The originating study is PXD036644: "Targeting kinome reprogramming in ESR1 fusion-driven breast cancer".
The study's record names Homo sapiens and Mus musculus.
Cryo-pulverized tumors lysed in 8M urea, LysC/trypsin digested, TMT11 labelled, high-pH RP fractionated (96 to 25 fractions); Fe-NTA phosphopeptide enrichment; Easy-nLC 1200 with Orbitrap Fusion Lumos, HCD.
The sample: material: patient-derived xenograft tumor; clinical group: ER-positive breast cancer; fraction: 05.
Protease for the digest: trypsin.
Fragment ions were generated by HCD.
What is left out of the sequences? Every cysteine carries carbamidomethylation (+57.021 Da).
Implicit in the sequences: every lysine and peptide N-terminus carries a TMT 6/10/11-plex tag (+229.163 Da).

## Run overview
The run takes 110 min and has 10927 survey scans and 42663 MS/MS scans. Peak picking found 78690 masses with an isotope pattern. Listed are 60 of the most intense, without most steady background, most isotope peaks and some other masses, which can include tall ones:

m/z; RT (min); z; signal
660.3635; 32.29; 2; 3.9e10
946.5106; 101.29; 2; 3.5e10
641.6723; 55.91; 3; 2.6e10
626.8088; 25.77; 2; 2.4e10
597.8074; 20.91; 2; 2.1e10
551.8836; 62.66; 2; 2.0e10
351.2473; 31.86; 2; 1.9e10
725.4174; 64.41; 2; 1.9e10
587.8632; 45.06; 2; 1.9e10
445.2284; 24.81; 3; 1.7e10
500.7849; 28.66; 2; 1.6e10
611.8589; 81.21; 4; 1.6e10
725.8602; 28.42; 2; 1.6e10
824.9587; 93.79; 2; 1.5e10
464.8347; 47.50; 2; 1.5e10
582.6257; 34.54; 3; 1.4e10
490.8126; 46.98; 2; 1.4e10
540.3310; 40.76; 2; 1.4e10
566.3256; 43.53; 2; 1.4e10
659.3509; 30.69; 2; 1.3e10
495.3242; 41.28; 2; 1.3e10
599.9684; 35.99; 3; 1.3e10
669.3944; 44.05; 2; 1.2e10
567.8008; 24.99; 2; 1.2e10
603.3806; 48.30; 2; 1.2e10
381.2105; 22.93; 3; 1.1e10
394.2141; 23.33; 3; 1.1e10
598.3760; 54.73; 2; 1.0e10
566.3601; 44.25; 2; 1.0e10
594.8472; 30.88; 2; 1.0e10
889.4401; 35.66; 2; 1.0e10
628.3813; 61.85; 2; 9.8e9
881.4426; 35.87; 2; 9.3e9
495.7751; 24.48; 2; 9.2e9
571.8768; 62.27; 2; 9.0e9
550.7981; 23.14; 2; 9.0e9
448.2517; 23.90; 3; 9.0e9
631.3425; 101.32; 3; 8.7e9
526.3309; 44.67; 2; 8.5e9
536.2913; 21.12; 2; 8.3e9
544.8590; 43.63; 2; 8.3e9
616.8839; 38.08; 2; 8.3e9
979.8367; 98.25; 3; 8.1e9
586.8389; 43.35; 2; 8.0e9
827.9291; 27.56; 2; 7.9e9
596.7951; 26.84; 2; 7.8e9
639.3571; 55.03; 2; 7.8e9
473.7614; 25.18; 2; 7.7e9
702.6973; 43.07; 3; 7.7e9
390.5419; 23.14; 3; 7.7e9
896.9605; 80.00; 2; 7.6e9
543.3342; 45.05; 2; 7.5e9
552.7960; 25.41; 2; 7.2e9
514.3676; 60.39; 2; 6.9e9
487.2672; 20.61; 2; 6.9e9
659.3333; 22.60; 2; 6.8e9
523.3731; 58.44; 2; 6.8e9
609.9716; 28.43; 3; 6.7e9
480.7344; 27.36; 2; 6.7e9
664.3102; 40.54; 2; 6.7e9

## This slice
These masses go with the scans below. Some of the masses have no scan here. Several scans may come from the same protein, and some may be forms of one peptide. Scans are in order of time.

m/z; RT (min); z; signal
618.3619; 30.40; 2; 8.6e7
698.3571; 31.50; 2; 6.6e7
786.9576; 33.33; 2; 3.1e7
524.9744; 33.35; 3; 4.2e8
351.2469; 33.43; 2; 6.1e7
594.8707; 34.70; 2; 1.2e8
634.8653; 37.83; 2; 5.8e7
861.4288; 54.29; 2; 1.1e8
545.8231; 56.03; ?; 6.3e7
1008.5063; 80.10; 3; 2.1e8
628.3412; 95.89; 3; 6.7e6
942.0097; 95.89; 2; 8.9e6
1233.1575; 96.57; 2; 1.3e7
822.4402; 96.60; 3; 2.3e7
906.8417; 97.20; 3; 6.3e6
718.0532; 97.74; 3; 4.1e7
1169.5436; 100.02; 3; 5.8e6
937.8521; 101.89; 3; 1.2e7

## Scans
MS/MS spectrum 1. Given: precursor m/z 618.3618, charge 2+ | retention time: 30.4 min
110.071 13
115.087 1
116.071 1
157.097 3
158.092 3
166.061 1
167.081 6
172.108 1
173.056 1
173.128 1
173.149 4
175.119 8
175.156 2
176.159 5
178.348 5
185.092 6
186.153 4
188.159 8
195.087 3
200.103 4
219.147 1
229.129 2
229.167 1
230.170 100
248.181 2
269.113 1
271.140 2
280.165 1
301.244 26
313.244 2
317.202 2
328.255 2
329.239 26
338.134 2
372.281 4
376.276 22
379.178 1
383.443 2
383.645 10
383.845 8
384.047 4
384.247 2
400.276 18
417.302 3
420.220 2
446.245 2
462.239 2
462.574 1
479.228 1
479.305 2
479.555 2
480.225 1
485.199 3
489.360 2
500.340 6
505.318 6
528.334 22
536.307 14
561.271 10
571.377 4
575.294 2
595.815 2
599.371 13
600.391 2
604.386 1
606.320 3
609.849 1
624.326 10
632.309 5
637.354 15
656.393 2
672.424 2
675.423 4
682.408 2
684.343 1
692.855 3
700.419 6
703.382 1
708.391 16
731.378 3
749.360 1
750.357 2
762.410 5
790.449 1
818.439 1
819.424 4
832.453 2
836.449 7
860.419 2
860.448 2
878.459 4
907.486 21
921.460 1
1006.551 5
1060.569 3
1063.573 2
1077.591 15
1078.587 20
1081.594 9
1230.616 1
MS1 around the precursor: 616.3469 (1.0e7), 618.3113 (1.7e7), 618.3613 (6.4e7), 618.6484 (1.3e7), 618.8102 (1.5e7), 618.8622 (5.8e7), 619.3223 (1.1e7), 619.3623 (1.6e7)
Peptide candidates:
1) VAQATCK (confidence 99%)
From: Hydroxymethylglutaryl-CoA lyase, mitochondrial (HMGCL, P35914)
Annotated peaks: 230.170 intact tag | 271.140 internal AQA | 301.244 a1+ | 329.239 b1+ | 372.281 a2+ | 376.276 y1+ | 400.276 b2+ | 500.340 a3+ | 528.334 b3+ | 536.307 y2+ | 571.377 a4+ | 599.371 b4+ | 609.849 prec-NH3++ | 637.354 y3+ | 672.424 a5+ | 682.408 b5-H2O+ | 700.419 b5+ | 708.391 y4+ | 818.439 y5-H2O+ | 819.424 y5-NH3+ | 832.453 a6+ | 836.449 y5+ | 860.448 b6+ | 907.486 y6+

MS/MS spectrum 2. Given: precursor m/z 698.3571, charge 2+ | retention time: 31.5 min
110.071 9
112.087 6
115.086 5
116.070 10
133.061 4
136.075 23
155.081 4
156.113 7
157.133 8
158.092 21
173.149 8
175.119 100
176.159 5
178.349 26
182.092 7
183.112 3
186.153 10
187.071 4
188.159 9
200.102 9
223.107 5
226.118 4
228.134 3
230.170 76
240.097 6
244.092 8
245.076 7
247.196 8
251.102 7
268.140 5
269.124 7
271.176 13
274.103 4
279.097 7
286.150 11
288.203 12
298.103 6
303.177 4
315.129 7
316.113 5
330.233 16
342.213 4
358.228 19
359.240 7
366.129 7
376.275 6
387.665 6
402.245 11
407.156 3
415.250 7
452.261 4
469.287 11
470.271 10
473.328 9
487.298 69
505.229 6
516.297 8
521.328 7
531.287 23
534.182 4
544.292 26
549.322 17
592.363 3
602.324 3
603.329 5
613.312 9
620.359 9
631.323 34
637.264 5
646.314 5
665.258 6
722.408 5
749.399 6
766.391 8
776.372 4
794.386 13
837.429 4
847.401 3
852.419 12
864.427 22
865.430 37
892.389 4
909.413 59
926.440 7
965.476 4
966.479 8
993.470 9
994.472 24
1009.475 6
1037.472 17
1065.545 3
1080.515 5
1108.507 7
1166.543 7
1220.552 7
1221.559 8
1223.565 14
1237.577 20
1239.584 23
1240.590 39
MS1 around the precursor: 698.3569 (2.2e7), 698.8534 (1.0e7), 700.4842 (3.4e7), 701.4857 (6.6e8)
Peptide candidates:
1) QGESYDQAIR (confidence 99%)
From: Transcription elongation factor SPT6 (SUPT6H, Q7KZ85)
Annotated peaks: 112.087 Imm-R-NH3 | 136.075 Imm-Y | 158.092 y1-NH3+ | 175.119 y1+ | 187.071 internal GE | 200.102 internal QA | 223.107 internal SY-CO | 230.170 intact tag | 244.092 internal DQ | 251.102 internal SY | 271.176 y2-NH3+ | 274.103 internal GES | 279.097 internal YD | 288.203 y2+ | 315.129 internal DQA | 330.233 a1+ | 342.213 y3-NH3+ | 358.228 b1+ | 359.240 y3+ | 366.129 internal SYD | 407.156 internal YDQ | 415.250 b2+ | 469.287 y4-H2O+ | 470.271 y4-NH3+ | 487.298 y4+ | 516.297 a3+ | 544.292 b3+ | 602.324 y5+ | 603.329 a4+ | 613.312 b4-H2O+ | 631.323 b4+ | 766.391 a5+ | 776.372 b5-H2O+ | 794.386 b5+ | 852.419 y7+ | 892.389 b6-NH3+ | 909.413 b6+ | 1009.475 a7+ | 1037.472 b7+ | 1080.515 a8+ | 1108.507 b8+

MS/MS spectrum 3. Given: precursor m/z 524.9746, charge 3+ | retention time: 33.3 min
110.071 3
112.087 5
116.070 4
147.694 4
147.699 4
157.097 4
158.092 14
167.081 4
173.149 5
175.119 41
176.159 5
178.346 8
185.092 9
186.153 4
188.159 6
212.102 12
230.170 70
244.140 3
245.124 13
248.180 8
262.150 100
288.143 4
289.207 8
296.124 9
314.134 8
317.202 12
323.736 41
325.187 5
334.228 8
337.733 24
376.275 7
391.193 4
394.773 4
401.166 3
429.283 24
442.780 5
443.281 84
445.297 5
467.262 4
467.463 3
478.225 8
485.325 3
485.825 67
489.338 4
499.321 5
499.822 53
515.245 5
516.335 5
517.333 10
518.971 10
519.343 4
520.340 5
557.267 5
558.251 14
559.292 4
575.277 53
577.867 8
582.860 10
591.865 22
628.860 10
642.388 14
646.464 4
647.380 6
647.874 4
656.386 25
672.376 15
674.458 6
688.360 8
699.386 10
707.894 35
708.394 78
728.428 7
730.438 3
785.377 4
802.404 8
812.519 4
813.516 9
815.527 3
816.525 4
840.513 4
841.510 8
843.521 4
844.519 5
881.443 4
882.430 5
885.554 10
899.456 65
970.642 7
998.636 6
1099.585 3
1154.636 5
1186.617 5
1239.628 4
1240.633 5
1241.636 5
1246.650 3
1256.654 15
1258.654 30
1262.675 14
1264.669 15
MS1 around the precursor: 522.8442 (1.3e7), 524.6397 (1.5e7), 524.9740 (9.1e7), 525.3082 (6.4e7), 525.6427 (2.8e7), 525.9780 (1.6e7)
Peptide candidates:
1) SKPNLPSESR (confidence 99%)
From: Serine/arginine-rich splicing factor 4 (SRSF4, Q08170)
Annotated peaks: 112.087 Imm-R-NH3 | 157.097 internal PS-CO | 158.092 y1-NH3+ | 167.081 internal PS-H2O | 175.119 y1+ | 185.092 internal PS | 212.102 internal PN | 230.170 intact tag | 244.140 y2-H2O+ | 245.124 y2-NH3+ | 262.150 y2+ | 288.143 y5++ | 289.207 a1+ | 296.124 internal PSE-H2O | 314.134 internal PSE | 317.202 b1+ | 325.187 internal PNL | 337.733 b2++ | 391.193 y3+ | 401.166 internal PSES | 443.281 b4++ | 478.225 y4+ | 499.822 b5++ | 518.971 prec-H2O+++ | 557.267 y5-H2O+ | 558.251 y5-NH3+ | 575.277 y5+ | 582.860 b7-H2O++ | 591.865 b7++ | 628.860 y9++ | 646.464 a2+ | 647.380 b8-H2O++ | 647.874 b8-NH3++ | 656.386 b8++ | 674.458 b2+ | 688.360 y6+ | 785.377 y7-NH3+ | 802.404 y7+ | 881.443 y8-H2O+ | 882.430 y8-NH3+ | 885.554 b4+ | 899.456 y8+ | 970.642 a5+ | 998.636 b5+

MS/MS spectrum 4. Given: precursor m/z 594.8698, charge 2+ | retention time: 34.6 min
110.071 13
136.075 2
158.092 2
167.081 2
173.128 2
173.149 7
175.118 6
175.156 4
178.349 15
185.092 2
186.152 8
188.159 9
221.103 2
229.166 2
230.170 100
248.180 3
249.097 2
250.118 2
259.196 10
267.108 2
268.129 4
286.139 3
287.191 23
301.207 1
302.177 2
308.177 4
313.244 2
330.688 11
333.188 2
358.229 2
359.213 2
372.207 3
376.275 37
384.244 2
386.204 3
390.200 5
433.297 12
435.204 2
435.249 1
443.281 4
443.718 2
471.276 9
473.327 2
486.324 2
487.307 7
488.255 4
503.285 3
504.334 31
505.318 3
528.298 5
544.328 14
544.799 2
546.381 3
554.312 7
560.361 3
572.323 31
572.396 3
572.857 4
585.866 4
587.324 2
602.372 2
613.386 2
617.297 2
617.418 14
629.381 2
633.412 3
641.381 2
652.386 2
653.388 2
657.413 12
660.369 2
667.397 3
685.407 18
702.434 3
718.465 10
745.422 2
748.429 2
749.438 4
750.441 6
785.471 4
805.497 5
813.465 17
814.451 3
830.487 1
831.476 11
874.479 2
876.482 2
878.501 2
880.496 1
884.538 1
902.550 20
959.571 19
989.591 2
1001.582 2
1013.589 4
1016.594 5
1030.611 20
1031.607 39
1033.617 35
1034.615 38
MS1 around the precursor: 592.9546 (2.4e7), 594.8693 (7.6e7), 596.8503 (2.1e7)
Peptide candidates:
1) GPSTIQK (confidence 99%)
From: Transcription elongation factor SPT6 (SUPT6H, Q7KZ85)
Annotated peaks: 230.170 intact tag | 259.196 a1+ | 268.129 internal PST-H2O | 286.139 internal PST | 287.191 b1+ | 376.275 y1+ | 384.244 b2+ | 443.281 a3+ | 471.276 b3+ | 486.324 y2-H2O+ | 487.307 y2-NH3+ | 504.334 y2+ | 544.328 a4+ | 554.312 b4-H2O+ | 572.323 b4+ | 585.866 prec-H2O++ | 617.418 y3+ | 657.413 a5+ | 667.397 b5-H2O+ | 685.407 b5+ | 718.465 y4+ | 785.471 a6+ | 805.497 y5+ | 813.465 b6+ | 884.538 y6-H2O+ | 902.550 y6+

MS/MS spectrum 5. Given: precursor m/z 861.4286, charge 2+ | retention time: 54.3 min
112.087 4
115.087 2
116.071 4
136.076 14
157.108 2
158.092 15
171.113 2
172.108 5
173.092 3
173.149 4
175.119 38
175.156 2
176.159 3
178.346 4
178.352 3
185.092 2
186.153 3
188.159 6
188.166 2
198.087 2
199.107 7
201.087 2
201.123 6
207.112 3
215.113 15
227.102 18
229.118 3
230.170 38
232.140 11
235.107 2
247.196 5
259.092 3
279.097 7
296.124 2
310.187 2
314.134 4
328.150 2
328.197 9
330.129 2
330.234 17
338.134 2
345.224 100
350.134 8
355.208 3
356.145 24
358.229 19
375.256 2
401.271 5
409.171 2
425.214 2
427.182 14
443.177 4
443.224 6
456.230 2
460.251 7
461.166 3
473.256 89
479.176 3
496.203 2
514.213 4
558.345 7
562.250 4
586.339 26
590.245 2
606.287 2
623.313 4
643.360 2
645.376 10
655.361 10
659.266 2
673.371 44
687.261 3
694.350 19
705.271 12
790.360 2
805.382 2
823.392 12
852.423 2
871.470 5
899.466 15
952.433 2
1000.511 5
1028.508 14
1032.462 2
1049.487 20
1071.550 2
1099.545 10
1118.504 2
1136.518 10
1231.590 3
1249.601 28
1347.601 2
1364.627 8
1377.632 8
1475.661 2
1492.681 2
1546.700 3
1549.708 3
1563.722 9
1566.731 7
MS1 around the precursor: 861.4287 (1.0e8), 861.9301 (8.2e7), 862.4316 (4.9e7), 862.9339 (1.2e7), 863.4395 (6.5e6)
Peptide candidates:
1) QDLSPEEAYDLGR (confidence 99%)
From: Proteasome subunit beta type-8 (Psmb8, P28063, Mus musculus)
Annotated peaks: 112.087 Imm-R-NH3 | 136.076 Imm-Y | 157.108 y1-H2O+ | 158.092 y1-NH3+ | 171.113 internal LG | 173.092 internal EA-CO | 175.119 y1+ | 185.092 internal SP | 199.107 internal PE-CO | 201.087 internal EA | 201.123 internal LS | 207.112 internal AY-CO | 215.113 y2-NH3+ | 227.102 internal PE | 229.118 internal DL | 230.170 intact tag | 232.140 y2+ | 235.107 internal AY | 259.092 internal EE | 279.097 internal YD | 296.124 internal SPE-H2O | 314.134 internal SPE | 328.197 y3-NH3+ | 330.129 internal EEA | 330.234 a1+ | 338.134 internal PEE-H2O | 345.224 y3+ | 350.134 internal AYD | 356.145 internal PEE | 358.229 b1+ | 427.182 internal PEEA | 443.177 internal SPEE | 443.224 y4-NH3+ | 456.230 b2-NH3+ | 460.251 y4+ | 473.256 b2+ | 479.176 internal EAYD | 558.345 a3+ | 586.339 b3+ | 590.245 internal PEEAY | 606.287 y5-NH3+ | 623.313 y5+ | 645.376 a4+ | 655.361 b4-H2O+ | 673.371 b4+ | 694.350 y6+ | 705.271 internal PEEAYD | 805.382 y7-H2O+ | 823.392 y7+ | 852.423 prec-H2O++ | 871.470 a6+ | 899.466 b6+ | 952.433 y8+ | 1000.511 a7+ | 1028.508 b7+ | 1032.462 y9-NH3+ | 1049.487 y9+ | 1071.550 a8+ | 1099.545 b8+ | 1118.504 y10-H2O+ | 1136.518 y10+ | 1231.590 y11-H2O+ | 1249.601 y11+ | 1347.601 y12-NH3+ | 1364.627 y12+ | 1377.632 b10+

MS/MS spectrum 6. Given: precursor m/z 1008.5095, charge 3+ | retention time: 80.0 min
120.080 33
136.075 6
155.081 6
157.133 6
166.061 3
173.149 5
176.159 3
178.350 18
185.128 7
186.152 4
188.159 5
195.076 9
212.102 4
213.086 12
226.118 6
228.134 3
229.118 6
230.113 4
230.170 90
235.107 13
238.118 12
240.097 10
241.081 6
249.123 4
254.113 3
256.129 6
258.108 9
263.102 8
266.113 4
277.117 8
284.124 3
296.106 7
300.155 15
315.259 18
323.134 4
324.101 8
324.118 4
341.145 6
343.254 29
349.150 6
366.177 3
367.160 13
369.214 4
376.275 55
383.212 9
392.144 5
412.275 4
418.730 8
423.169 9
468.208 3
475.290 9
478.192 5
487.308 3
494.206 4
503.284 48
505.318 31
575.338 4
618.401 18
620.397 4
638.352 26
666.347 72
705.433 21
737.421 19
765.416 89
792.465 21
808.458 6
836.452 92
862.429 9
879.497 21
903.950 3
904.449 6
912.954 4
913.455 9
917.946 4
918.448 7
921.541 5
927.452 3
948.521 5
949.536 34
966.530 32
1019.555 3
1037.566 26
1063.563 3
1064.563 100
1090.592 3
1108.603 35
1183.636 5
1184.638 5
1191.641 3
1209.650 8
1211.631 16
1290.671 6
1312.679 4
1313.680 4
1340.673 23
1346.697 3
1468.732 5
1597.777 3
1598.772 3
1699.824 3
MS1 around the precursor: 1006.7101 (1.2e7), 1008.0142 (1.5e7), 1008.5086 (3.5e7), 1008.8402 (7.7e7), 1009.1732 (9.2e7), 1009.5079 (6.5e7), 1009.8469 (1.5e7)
Peptide candidates: unknown

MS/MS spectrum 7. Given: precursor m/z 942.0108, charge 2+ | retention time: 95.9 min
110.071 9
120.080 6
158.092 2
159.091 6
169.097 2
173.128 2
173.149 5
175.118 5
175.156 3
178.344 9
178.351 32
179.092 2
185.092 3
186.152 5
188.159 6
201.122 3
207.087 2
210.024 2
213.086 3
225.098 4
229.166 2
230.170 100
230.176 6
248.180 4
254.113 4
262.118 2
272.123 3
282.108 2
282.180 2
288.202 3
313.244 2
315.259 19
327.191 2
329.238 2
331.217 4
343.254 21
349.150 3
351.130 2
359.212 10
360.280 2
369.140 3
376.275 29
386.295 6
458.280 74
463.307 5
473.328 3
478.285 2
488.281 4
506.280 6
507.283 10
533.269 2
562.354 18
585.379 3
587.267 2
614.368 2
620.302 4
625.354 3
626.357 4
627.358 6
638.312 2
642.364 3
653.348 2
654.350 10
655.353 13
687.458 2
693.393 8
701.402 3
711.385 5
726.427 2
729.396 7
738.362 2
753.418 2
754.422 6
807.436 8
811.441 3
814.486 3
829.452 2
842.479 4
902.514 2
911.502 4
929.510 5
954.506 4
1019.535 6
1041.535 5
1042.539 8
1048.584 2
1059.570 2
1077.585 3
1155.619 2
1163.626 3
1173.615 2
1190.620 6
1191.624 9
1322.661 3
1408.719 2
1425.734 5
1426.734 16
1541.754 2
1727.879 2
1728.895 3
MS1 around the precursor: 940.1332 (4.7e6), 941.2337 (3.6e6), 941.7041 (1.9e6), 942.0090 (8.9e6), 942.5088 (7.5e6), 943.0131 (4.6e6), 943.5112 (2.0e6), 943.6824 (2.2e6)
Peptide candidates:
1) IDPSSLSFNMWK (confidence 99%)
From: Scavenger receptor class B member 1 (SCARB1, Q8WTV0)
Annotated peaks: 120.080 Imm-F | 159.091 Imm-W | 230.170 intact tag | 254.113 internal PSS-H2O | 272.123 internal PSS | 315.259 a1+ | 343.254 b1+ | 349.150 internal SFN | 376.275 y1+ | 458.280 b2+ | 562.354 y2+ | 614.368 a4+ | 642.364 b4+ | 693.393 y3+ | 701.402 a5+ | 711.385 b5-H2O+ | 729.396 b5+ | 807.436 y4+ | 814.486 a6+ | 842.479 b6+ | 911.502 b7-H2O+ | 929.510 b7+ | 954.506 y5+ | 1041.535 y6+ | 1190.620 b9+ | 1408.719 y10-NH3+ | 1425.734 y10+

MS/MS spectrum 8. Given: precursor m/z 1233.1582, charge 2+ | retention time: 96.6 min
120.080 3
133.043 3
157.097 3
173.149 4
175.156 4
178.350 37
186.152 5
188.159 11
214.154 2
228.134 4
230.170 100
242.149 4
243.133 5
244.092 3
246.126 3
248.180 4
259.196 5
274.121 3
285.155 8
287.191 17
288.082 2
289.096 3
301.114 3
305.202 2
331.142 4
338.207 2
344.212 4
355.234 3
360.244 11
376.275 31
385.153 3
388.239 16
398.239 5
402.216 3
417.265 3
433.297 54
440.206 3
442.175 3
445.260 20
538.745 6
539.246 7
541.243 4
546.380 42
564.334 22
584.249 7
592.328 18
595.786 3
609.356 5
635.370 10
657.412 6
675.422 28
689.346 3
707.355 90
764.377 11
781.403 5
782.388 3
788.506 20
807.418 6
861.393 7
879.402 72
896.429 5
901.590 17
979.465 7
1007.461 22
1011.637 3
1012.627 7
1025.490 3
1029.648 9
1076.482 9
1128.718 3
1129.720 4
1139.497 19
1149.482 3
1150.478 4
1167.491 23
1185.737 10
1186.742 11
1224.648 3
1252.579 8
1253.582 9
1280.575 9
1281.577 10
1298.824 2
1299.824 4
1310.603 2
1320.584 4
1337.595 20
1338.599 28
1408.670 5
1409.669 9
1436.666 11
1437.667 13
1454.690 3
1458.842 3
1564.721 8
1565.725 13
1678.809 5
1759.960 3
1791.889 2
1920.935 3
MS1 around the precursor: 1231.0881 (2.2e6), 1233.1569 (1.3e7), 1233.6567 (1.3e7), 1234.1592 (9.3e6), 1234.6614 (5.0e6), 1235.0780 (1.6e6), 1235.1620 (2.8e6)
Peptide candidates:
1) GTGFDGDQCLGVQLLELGK (confidence 99%)
From: WD repeat and HMG-box DNA-binding protein 1 (WDHD1, O75717)
Annotated peaks: 120.080 Imm-F | 133.043 Imm-C(cam) | 157.097 internal GV | 214.154 internal QL-CO | 228.134 internal VQ | 230.170 intact tag | 242.149 internal QL | 243.133 internal LE | 244.092 internal DQ | 246.126 internal CL-CO | 259.196 a1+ | 274.121 internal CL | 285.155 internal GVQ | 287.191 b1+ | 288.082 internal DGD | 289.096 internal QC | 301.114 internal GDQ | 331.142 internal CLG | 355.234 internal QLL | 360.244 a2+ | 376.275 y1+ | 388.239 b2+ | 398.239 internal LGVQ | 417.265 a3+ | 433.297 y2+ | 445.260 b3+ | 546.380 y3+ | 564.334 a4+ | 592.328 b4+ | 657.412 y4-H2O+ | 675.422 y4+ | 689.346 b5-H2O+ | 707.355 b5+ | 764.377 b6+ | 788.506 y5+ | 861.393 b7-H2O+ | 879.402 b7+ | 901.590 y6+ | 979.465 a8+ | 1007.461 b8+ | 1011.637 y7-H2O+ | 1012.627 y7-NH3+ | 1029.648 y7+ | 1128.718 y8+ | 1139.497 a9+ | 1149.482 b9-H2O+ | 1150.478 b9-H2O+ 13C | 1167.491 b9+ | 1185.737 y9+ | 1186.742 y9+ 13C | 1224.648 prec-NH3++ | 1252.579 a10+ | 1253.582 a10+ 13C | 1280.575 b10+ | 1281.577 b10+ 13C | 1298.824 y10+ | 1299.824 y10+ 13C | 1337.595 b11+ | 1338.599 b11+ 13C | 1408.670 a12+ | 1436.666 b12+ | 1437.667 b12+ 13C | 1458.842 y11+ | 1564.721 b13+ | 1565.725 b13+ 13C

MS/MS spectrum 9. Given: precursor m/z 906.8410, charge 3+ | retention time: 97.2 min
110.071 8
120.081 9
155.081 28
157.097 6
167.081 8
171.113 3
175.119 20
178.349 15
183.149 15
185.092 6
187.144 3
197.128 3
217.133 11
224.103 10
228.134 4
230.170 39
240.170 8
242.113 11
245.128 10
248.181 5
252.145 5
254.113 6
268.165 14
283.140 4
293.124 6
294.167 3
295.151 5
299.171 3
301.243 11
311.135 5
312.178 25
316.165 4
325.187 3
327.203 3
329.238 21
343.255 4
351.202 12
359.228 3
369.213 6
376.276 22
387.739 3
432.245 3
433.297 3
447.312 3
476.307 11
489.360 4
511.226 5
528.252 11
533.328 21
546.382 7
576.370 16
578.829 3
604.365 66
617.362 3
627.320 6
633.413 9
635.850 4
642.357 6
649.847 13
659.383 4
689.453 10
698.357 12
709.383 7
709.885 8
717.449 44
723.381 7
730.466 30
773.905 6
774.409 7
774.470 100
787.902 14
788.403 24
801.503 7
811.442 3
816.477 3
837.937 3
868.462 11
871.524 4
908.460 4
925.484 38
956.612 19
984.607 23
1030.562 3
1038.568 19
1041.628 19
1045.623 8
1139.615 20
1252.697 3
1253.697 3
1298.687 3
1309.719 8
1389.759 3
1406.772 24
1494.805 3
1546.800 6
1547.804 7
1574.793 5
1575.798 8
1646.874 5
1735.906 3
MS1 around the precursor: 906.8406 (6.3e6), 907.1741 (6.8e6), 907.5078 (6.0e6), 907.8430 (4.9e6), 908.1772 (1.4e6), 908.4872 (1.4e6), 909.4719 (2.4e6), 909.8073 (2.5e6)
Peptide candidates:
1) VFGALGPIGPSSPGLTLGGLAVSEHR (confidence 99%)
From: Prostate tumor-overexpressed gene 1 protein (PTOV1, Q86YD1)
Annotated peaks: 110.071 Imm-H | 120.081 Imm-F | 155.081 internal GP | 157.097 internal PS-CO | 167.081 internal PS-H2O | 171.113 internal LG | 175.119 y1+ | 185.092 internal PS | 224.103 internal GPS-H2O | 228.134 internal LGG | 230.170 intact tag | 242.113 internal GPS | 268.165 internal LGP | 294.167 y2-H2O+ | 295.151 y2-NH3+ | 299.171 internal GALG | 301.243 a1+ | 312.178 y2+ | 325.187 internal GPIG | 329.238 b1+ | 369.213 internal PGLT | 476.307 b2+ | 511.226 y4-NH3+ | 528.252 y4+ | 533.328 b3+ | 576.370 a4+ | 604.365 b4+ | 627.320 y5+ | 689.453 a5+ | 698.357 y6+ | 717.449 b5+ | 774.470 b6+ | 811.442 y7+ | 868.462 y8+ | 871.524 b7+ | 908.460 y9-NH3+ | 925.484 y9+ | 956.612 a8+ | 984.607 b8+ | 1038.568 y10+ | 1041.628 b9+ | 1139.615 y11+ | 1252.697 y12+ | 1253.697 y12+ 13C | 1309.719 y13+ | 1389.759 y14-NH3+ | 1406.772 y14+

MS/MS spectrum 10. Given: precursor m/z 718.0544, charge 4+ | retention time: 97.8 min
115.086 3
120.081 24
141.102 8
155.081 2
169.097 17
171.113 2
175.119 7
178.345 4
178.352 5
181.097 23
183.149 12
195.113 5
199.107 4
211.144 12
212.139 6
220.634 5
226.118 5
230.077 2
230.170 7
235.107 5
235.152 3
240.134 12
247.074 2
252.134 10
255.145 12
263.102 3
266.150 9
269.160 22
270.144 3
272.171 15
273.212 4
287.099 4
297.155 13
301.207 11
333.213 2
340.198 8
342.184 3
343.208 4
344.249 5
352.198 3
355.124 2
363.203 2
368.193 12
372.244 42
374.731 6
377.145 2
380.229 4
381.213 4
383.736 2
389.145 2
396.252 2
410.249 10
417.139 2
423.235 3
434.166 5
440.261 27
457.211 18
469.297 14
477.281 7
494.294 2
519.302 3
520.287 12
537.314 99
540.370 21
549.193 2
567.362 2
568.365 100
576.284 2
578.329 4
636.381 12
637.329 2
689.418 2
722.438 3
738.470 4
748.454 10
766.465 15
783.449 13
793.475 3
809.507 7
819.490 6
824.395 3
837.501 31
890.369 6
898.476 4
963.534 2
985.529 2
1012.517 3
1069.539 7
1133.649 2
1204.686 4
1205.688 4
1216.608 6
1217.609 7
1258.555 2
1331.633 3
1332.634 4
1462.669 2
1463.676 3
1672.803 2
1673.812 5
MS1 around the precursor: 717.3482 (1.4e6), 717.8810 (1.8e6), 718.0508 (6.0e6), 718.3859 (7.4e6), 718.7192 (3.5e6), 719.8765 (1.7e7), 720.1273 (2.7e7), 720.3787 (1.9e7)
Peptide candidates: no peptide assigned

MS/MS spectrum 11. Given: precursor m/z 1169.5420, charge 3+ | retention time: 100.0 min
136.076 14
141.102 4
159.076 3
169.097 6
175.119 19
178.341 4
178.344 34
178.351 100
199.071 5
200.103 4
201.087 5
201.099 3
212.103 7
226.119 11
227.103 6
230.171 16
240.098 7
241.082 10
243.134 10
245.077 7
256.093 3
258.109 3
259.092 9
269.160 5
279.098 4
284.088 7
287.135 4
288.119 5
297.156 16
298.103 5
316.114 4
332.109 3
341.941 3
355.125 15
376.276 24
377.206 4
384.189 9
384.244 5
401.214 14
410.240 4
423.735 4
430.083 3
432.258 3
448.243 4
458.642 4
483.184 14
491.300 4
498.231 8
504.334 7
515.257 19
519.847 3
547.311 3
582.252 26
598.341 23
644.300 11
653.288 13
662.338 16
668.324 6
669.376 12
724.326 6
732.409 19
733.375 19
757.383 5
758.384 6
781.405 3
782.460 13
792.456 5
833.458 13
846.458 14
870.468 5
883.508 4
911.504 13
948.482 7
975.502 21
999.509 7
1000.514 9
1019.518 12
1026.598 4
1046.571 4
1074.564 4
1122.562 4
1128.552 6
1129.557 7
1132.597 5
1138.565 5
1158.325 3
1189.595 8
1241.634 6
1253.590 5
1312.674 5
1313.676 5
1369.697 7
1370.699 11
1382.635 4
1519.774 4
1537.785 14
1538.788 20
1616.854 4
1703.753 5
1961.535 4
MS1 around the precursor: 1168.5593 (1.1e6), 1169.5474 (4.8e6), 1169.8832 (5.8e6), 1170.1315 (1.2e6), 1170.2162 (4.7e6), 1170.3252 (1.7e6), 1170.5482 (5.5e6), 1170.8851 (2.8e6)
Peptide candidates:
1) M[Oxidation]AVDALEYDESAEDANPAGALEEILENPER (confidence 99%)
From: Transcription elongation factor SPT6 (SUPT6H, Q7KZ85)
Annotated peaks: 136.076 Imm-Y | 175.119 y1+ | 200.103 internal AGA | 226.119 internal PAG | 230.171 intact tag | 287.135 y2-NH3+ | 288.119 internal ESA | 297.156 internal PAGA | 298.103 internal AED-H2O | 316.114 internal AED | 332.109 internal DES | 377.206 b1+ | 384.189 y3-NH3+ | 384.244 b2-CH4SO+ | 401.214 y3+ | 410.240 internal PAGAL | 448.243 b2+ | 498.231 y4-NH3+ | 515.257 y4+ | 547.311 b3+ | 598.341 b4-CH4SO+ | 644.300 y5+ | 662.338 b4+ | 669.376 b5-CH4SO+ | 733.375 b5+ | 757.383 y6+ | 782.460 b6-CH4SO+ | 846.458 b6+ | 870.468 y7+ | 911.504 b7-CH4SO+ | 975.502 b7+ | 999.509 y8+ | 1000.514 y8+ 13C | 1074.564 b8-CH4SO+ | 1128.552 y9+ | 1129.557 y9+ 13C | 1138.565 b8+ | 1189.595 b9-CH4SO+ | 1241.634 y10+ | 1253.590 b9+ | 1312.674 y11+ | 1313.676 y11+ 13C | 1369.697 y12+ | 1370.699 y12+ 13C | 1382.635 b10+ | 1519.774 y14-H2O+ | 1537.785 y14+ | 1538.788 y14+ 13C

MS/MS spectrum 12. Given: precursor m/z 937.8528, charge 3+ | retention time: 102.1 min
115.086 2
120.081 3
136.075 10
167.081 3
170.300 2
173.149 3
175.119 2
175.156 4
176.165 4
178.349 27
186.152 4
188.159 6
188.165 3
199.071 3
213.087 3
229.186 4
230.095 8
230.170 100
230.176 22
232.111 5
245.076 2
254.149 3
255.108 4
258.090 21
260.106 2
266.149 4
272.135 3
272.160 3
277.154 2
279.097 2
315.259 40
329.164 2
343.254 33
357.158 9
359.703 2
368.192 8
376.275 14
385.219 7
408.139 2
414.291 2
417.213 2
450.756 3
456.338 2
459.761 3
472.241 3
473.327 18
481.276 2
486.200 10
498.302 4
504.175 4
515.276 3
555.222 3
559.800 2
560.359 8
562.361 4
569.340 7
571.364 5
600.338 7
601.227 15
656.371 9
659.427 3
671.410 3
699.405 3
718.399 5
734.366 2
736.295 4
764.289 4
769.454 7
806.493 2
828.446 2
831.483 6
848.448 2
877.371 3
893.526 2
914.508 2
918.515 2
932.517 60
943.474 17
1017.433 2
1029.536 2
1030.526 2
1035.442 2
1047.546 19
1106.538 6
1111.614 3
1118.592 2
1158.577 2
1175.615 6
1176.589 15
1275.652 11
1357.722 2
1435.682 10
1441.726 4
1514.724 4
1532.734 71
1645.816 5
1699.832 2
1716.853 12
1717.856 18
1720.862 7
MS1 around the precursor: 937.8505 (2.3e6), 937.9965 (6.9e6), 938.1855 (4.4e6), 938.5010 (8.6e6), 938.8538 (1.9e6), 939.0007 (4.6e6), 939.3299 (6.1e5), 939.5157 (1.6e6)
Peptide candidates:
1) LIDM[Oxidation]LSEAGLSVIETTSFVSPK (confidence 99%)
From: Hydroxymethylglutaryl-CoA lyase, mitochondrial (HMGCL, P35914)
Annotated peaks: 120.081 Imm-F | 230.170 intact tag | 315.259 a1+ | 343.254 b1+ | 376.275 y1+ | 456.338 b2+ | 473.327 y2+ | 560.359 y3+ | 571.364 b3+ | 659.427 y4+ | 718.399 b4+ | 806.493 y5+ | 831.483 b5+ | 893.526 y6+ | 918.515 b6+ | 1111.614 b9-CH4SO+ | 1118.592 b8+ | 1175.615 b9+ | 1357.722 b11-H2O+

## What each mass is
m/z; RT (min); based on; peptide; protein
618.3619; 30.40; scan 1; VAQATCK; HMGCL
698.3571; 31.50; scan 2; QGESYDQAIR; SUPT6H
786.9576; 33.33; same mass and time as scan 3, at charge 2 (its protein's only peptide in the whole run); SKPNLPSESR; SRSF4 (rests on one peptide)
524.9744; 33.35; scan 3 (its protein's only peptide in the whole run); SKPNLPSESR; SRSF4 (rests on one peptide)
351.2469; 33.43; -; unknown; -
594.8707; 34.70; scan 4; GPSTIQK; SUPT6H
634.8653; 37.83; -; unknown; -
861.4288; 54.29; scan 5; QDLSPEEAYDLGR; Psmb8
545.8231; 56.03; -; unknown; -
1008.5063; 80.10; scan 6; unknown; -
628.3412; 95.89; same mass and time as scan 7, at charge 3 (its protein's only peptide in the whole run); IDPSSLSFNMWK; SCARB1 (rests on one peptide)
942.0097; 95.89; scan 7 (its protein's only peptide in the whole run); IDPSSLSFNMWK; SCARB1 (rests on one peptide)
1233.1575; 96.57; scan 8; GTGFDGDQCLGVQLLELGK; WDHD1
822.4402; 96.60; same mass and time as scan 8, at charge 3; GTGFDGDQCLGVQLLELGK; WDHD1
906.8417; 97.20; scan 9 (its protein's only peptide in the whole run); VFGALGPIGPSSPGLTLGGLAVSEHR; PTOV1 (rests on one peptide)
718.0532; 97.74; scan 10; unknown; -
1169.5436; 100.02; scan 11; M[Oxidation]AVDALEYDESAEDANPAGALEEILENPER; SUPT6H
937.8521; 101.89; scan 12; LIDM[Oxidation]LSEAGLSVIETTSFVSPK; HMGCL

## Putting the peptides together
- Scans 1 and 12: 2 peptides of Hydroxymethylglutaryl-CoA lyase, mitochondrial (HMGCL, P35914). These scans cover residues 59-80 and 318-324 of its 325 residues.
- Scans 2, 4 and 11: 3 peptides of Transcription elongation factor SPT6 (SUPT6H, Q7KZ85). These scans cover residues 352-358, 1069-1098 and 1180-1189 of its 1726 residues.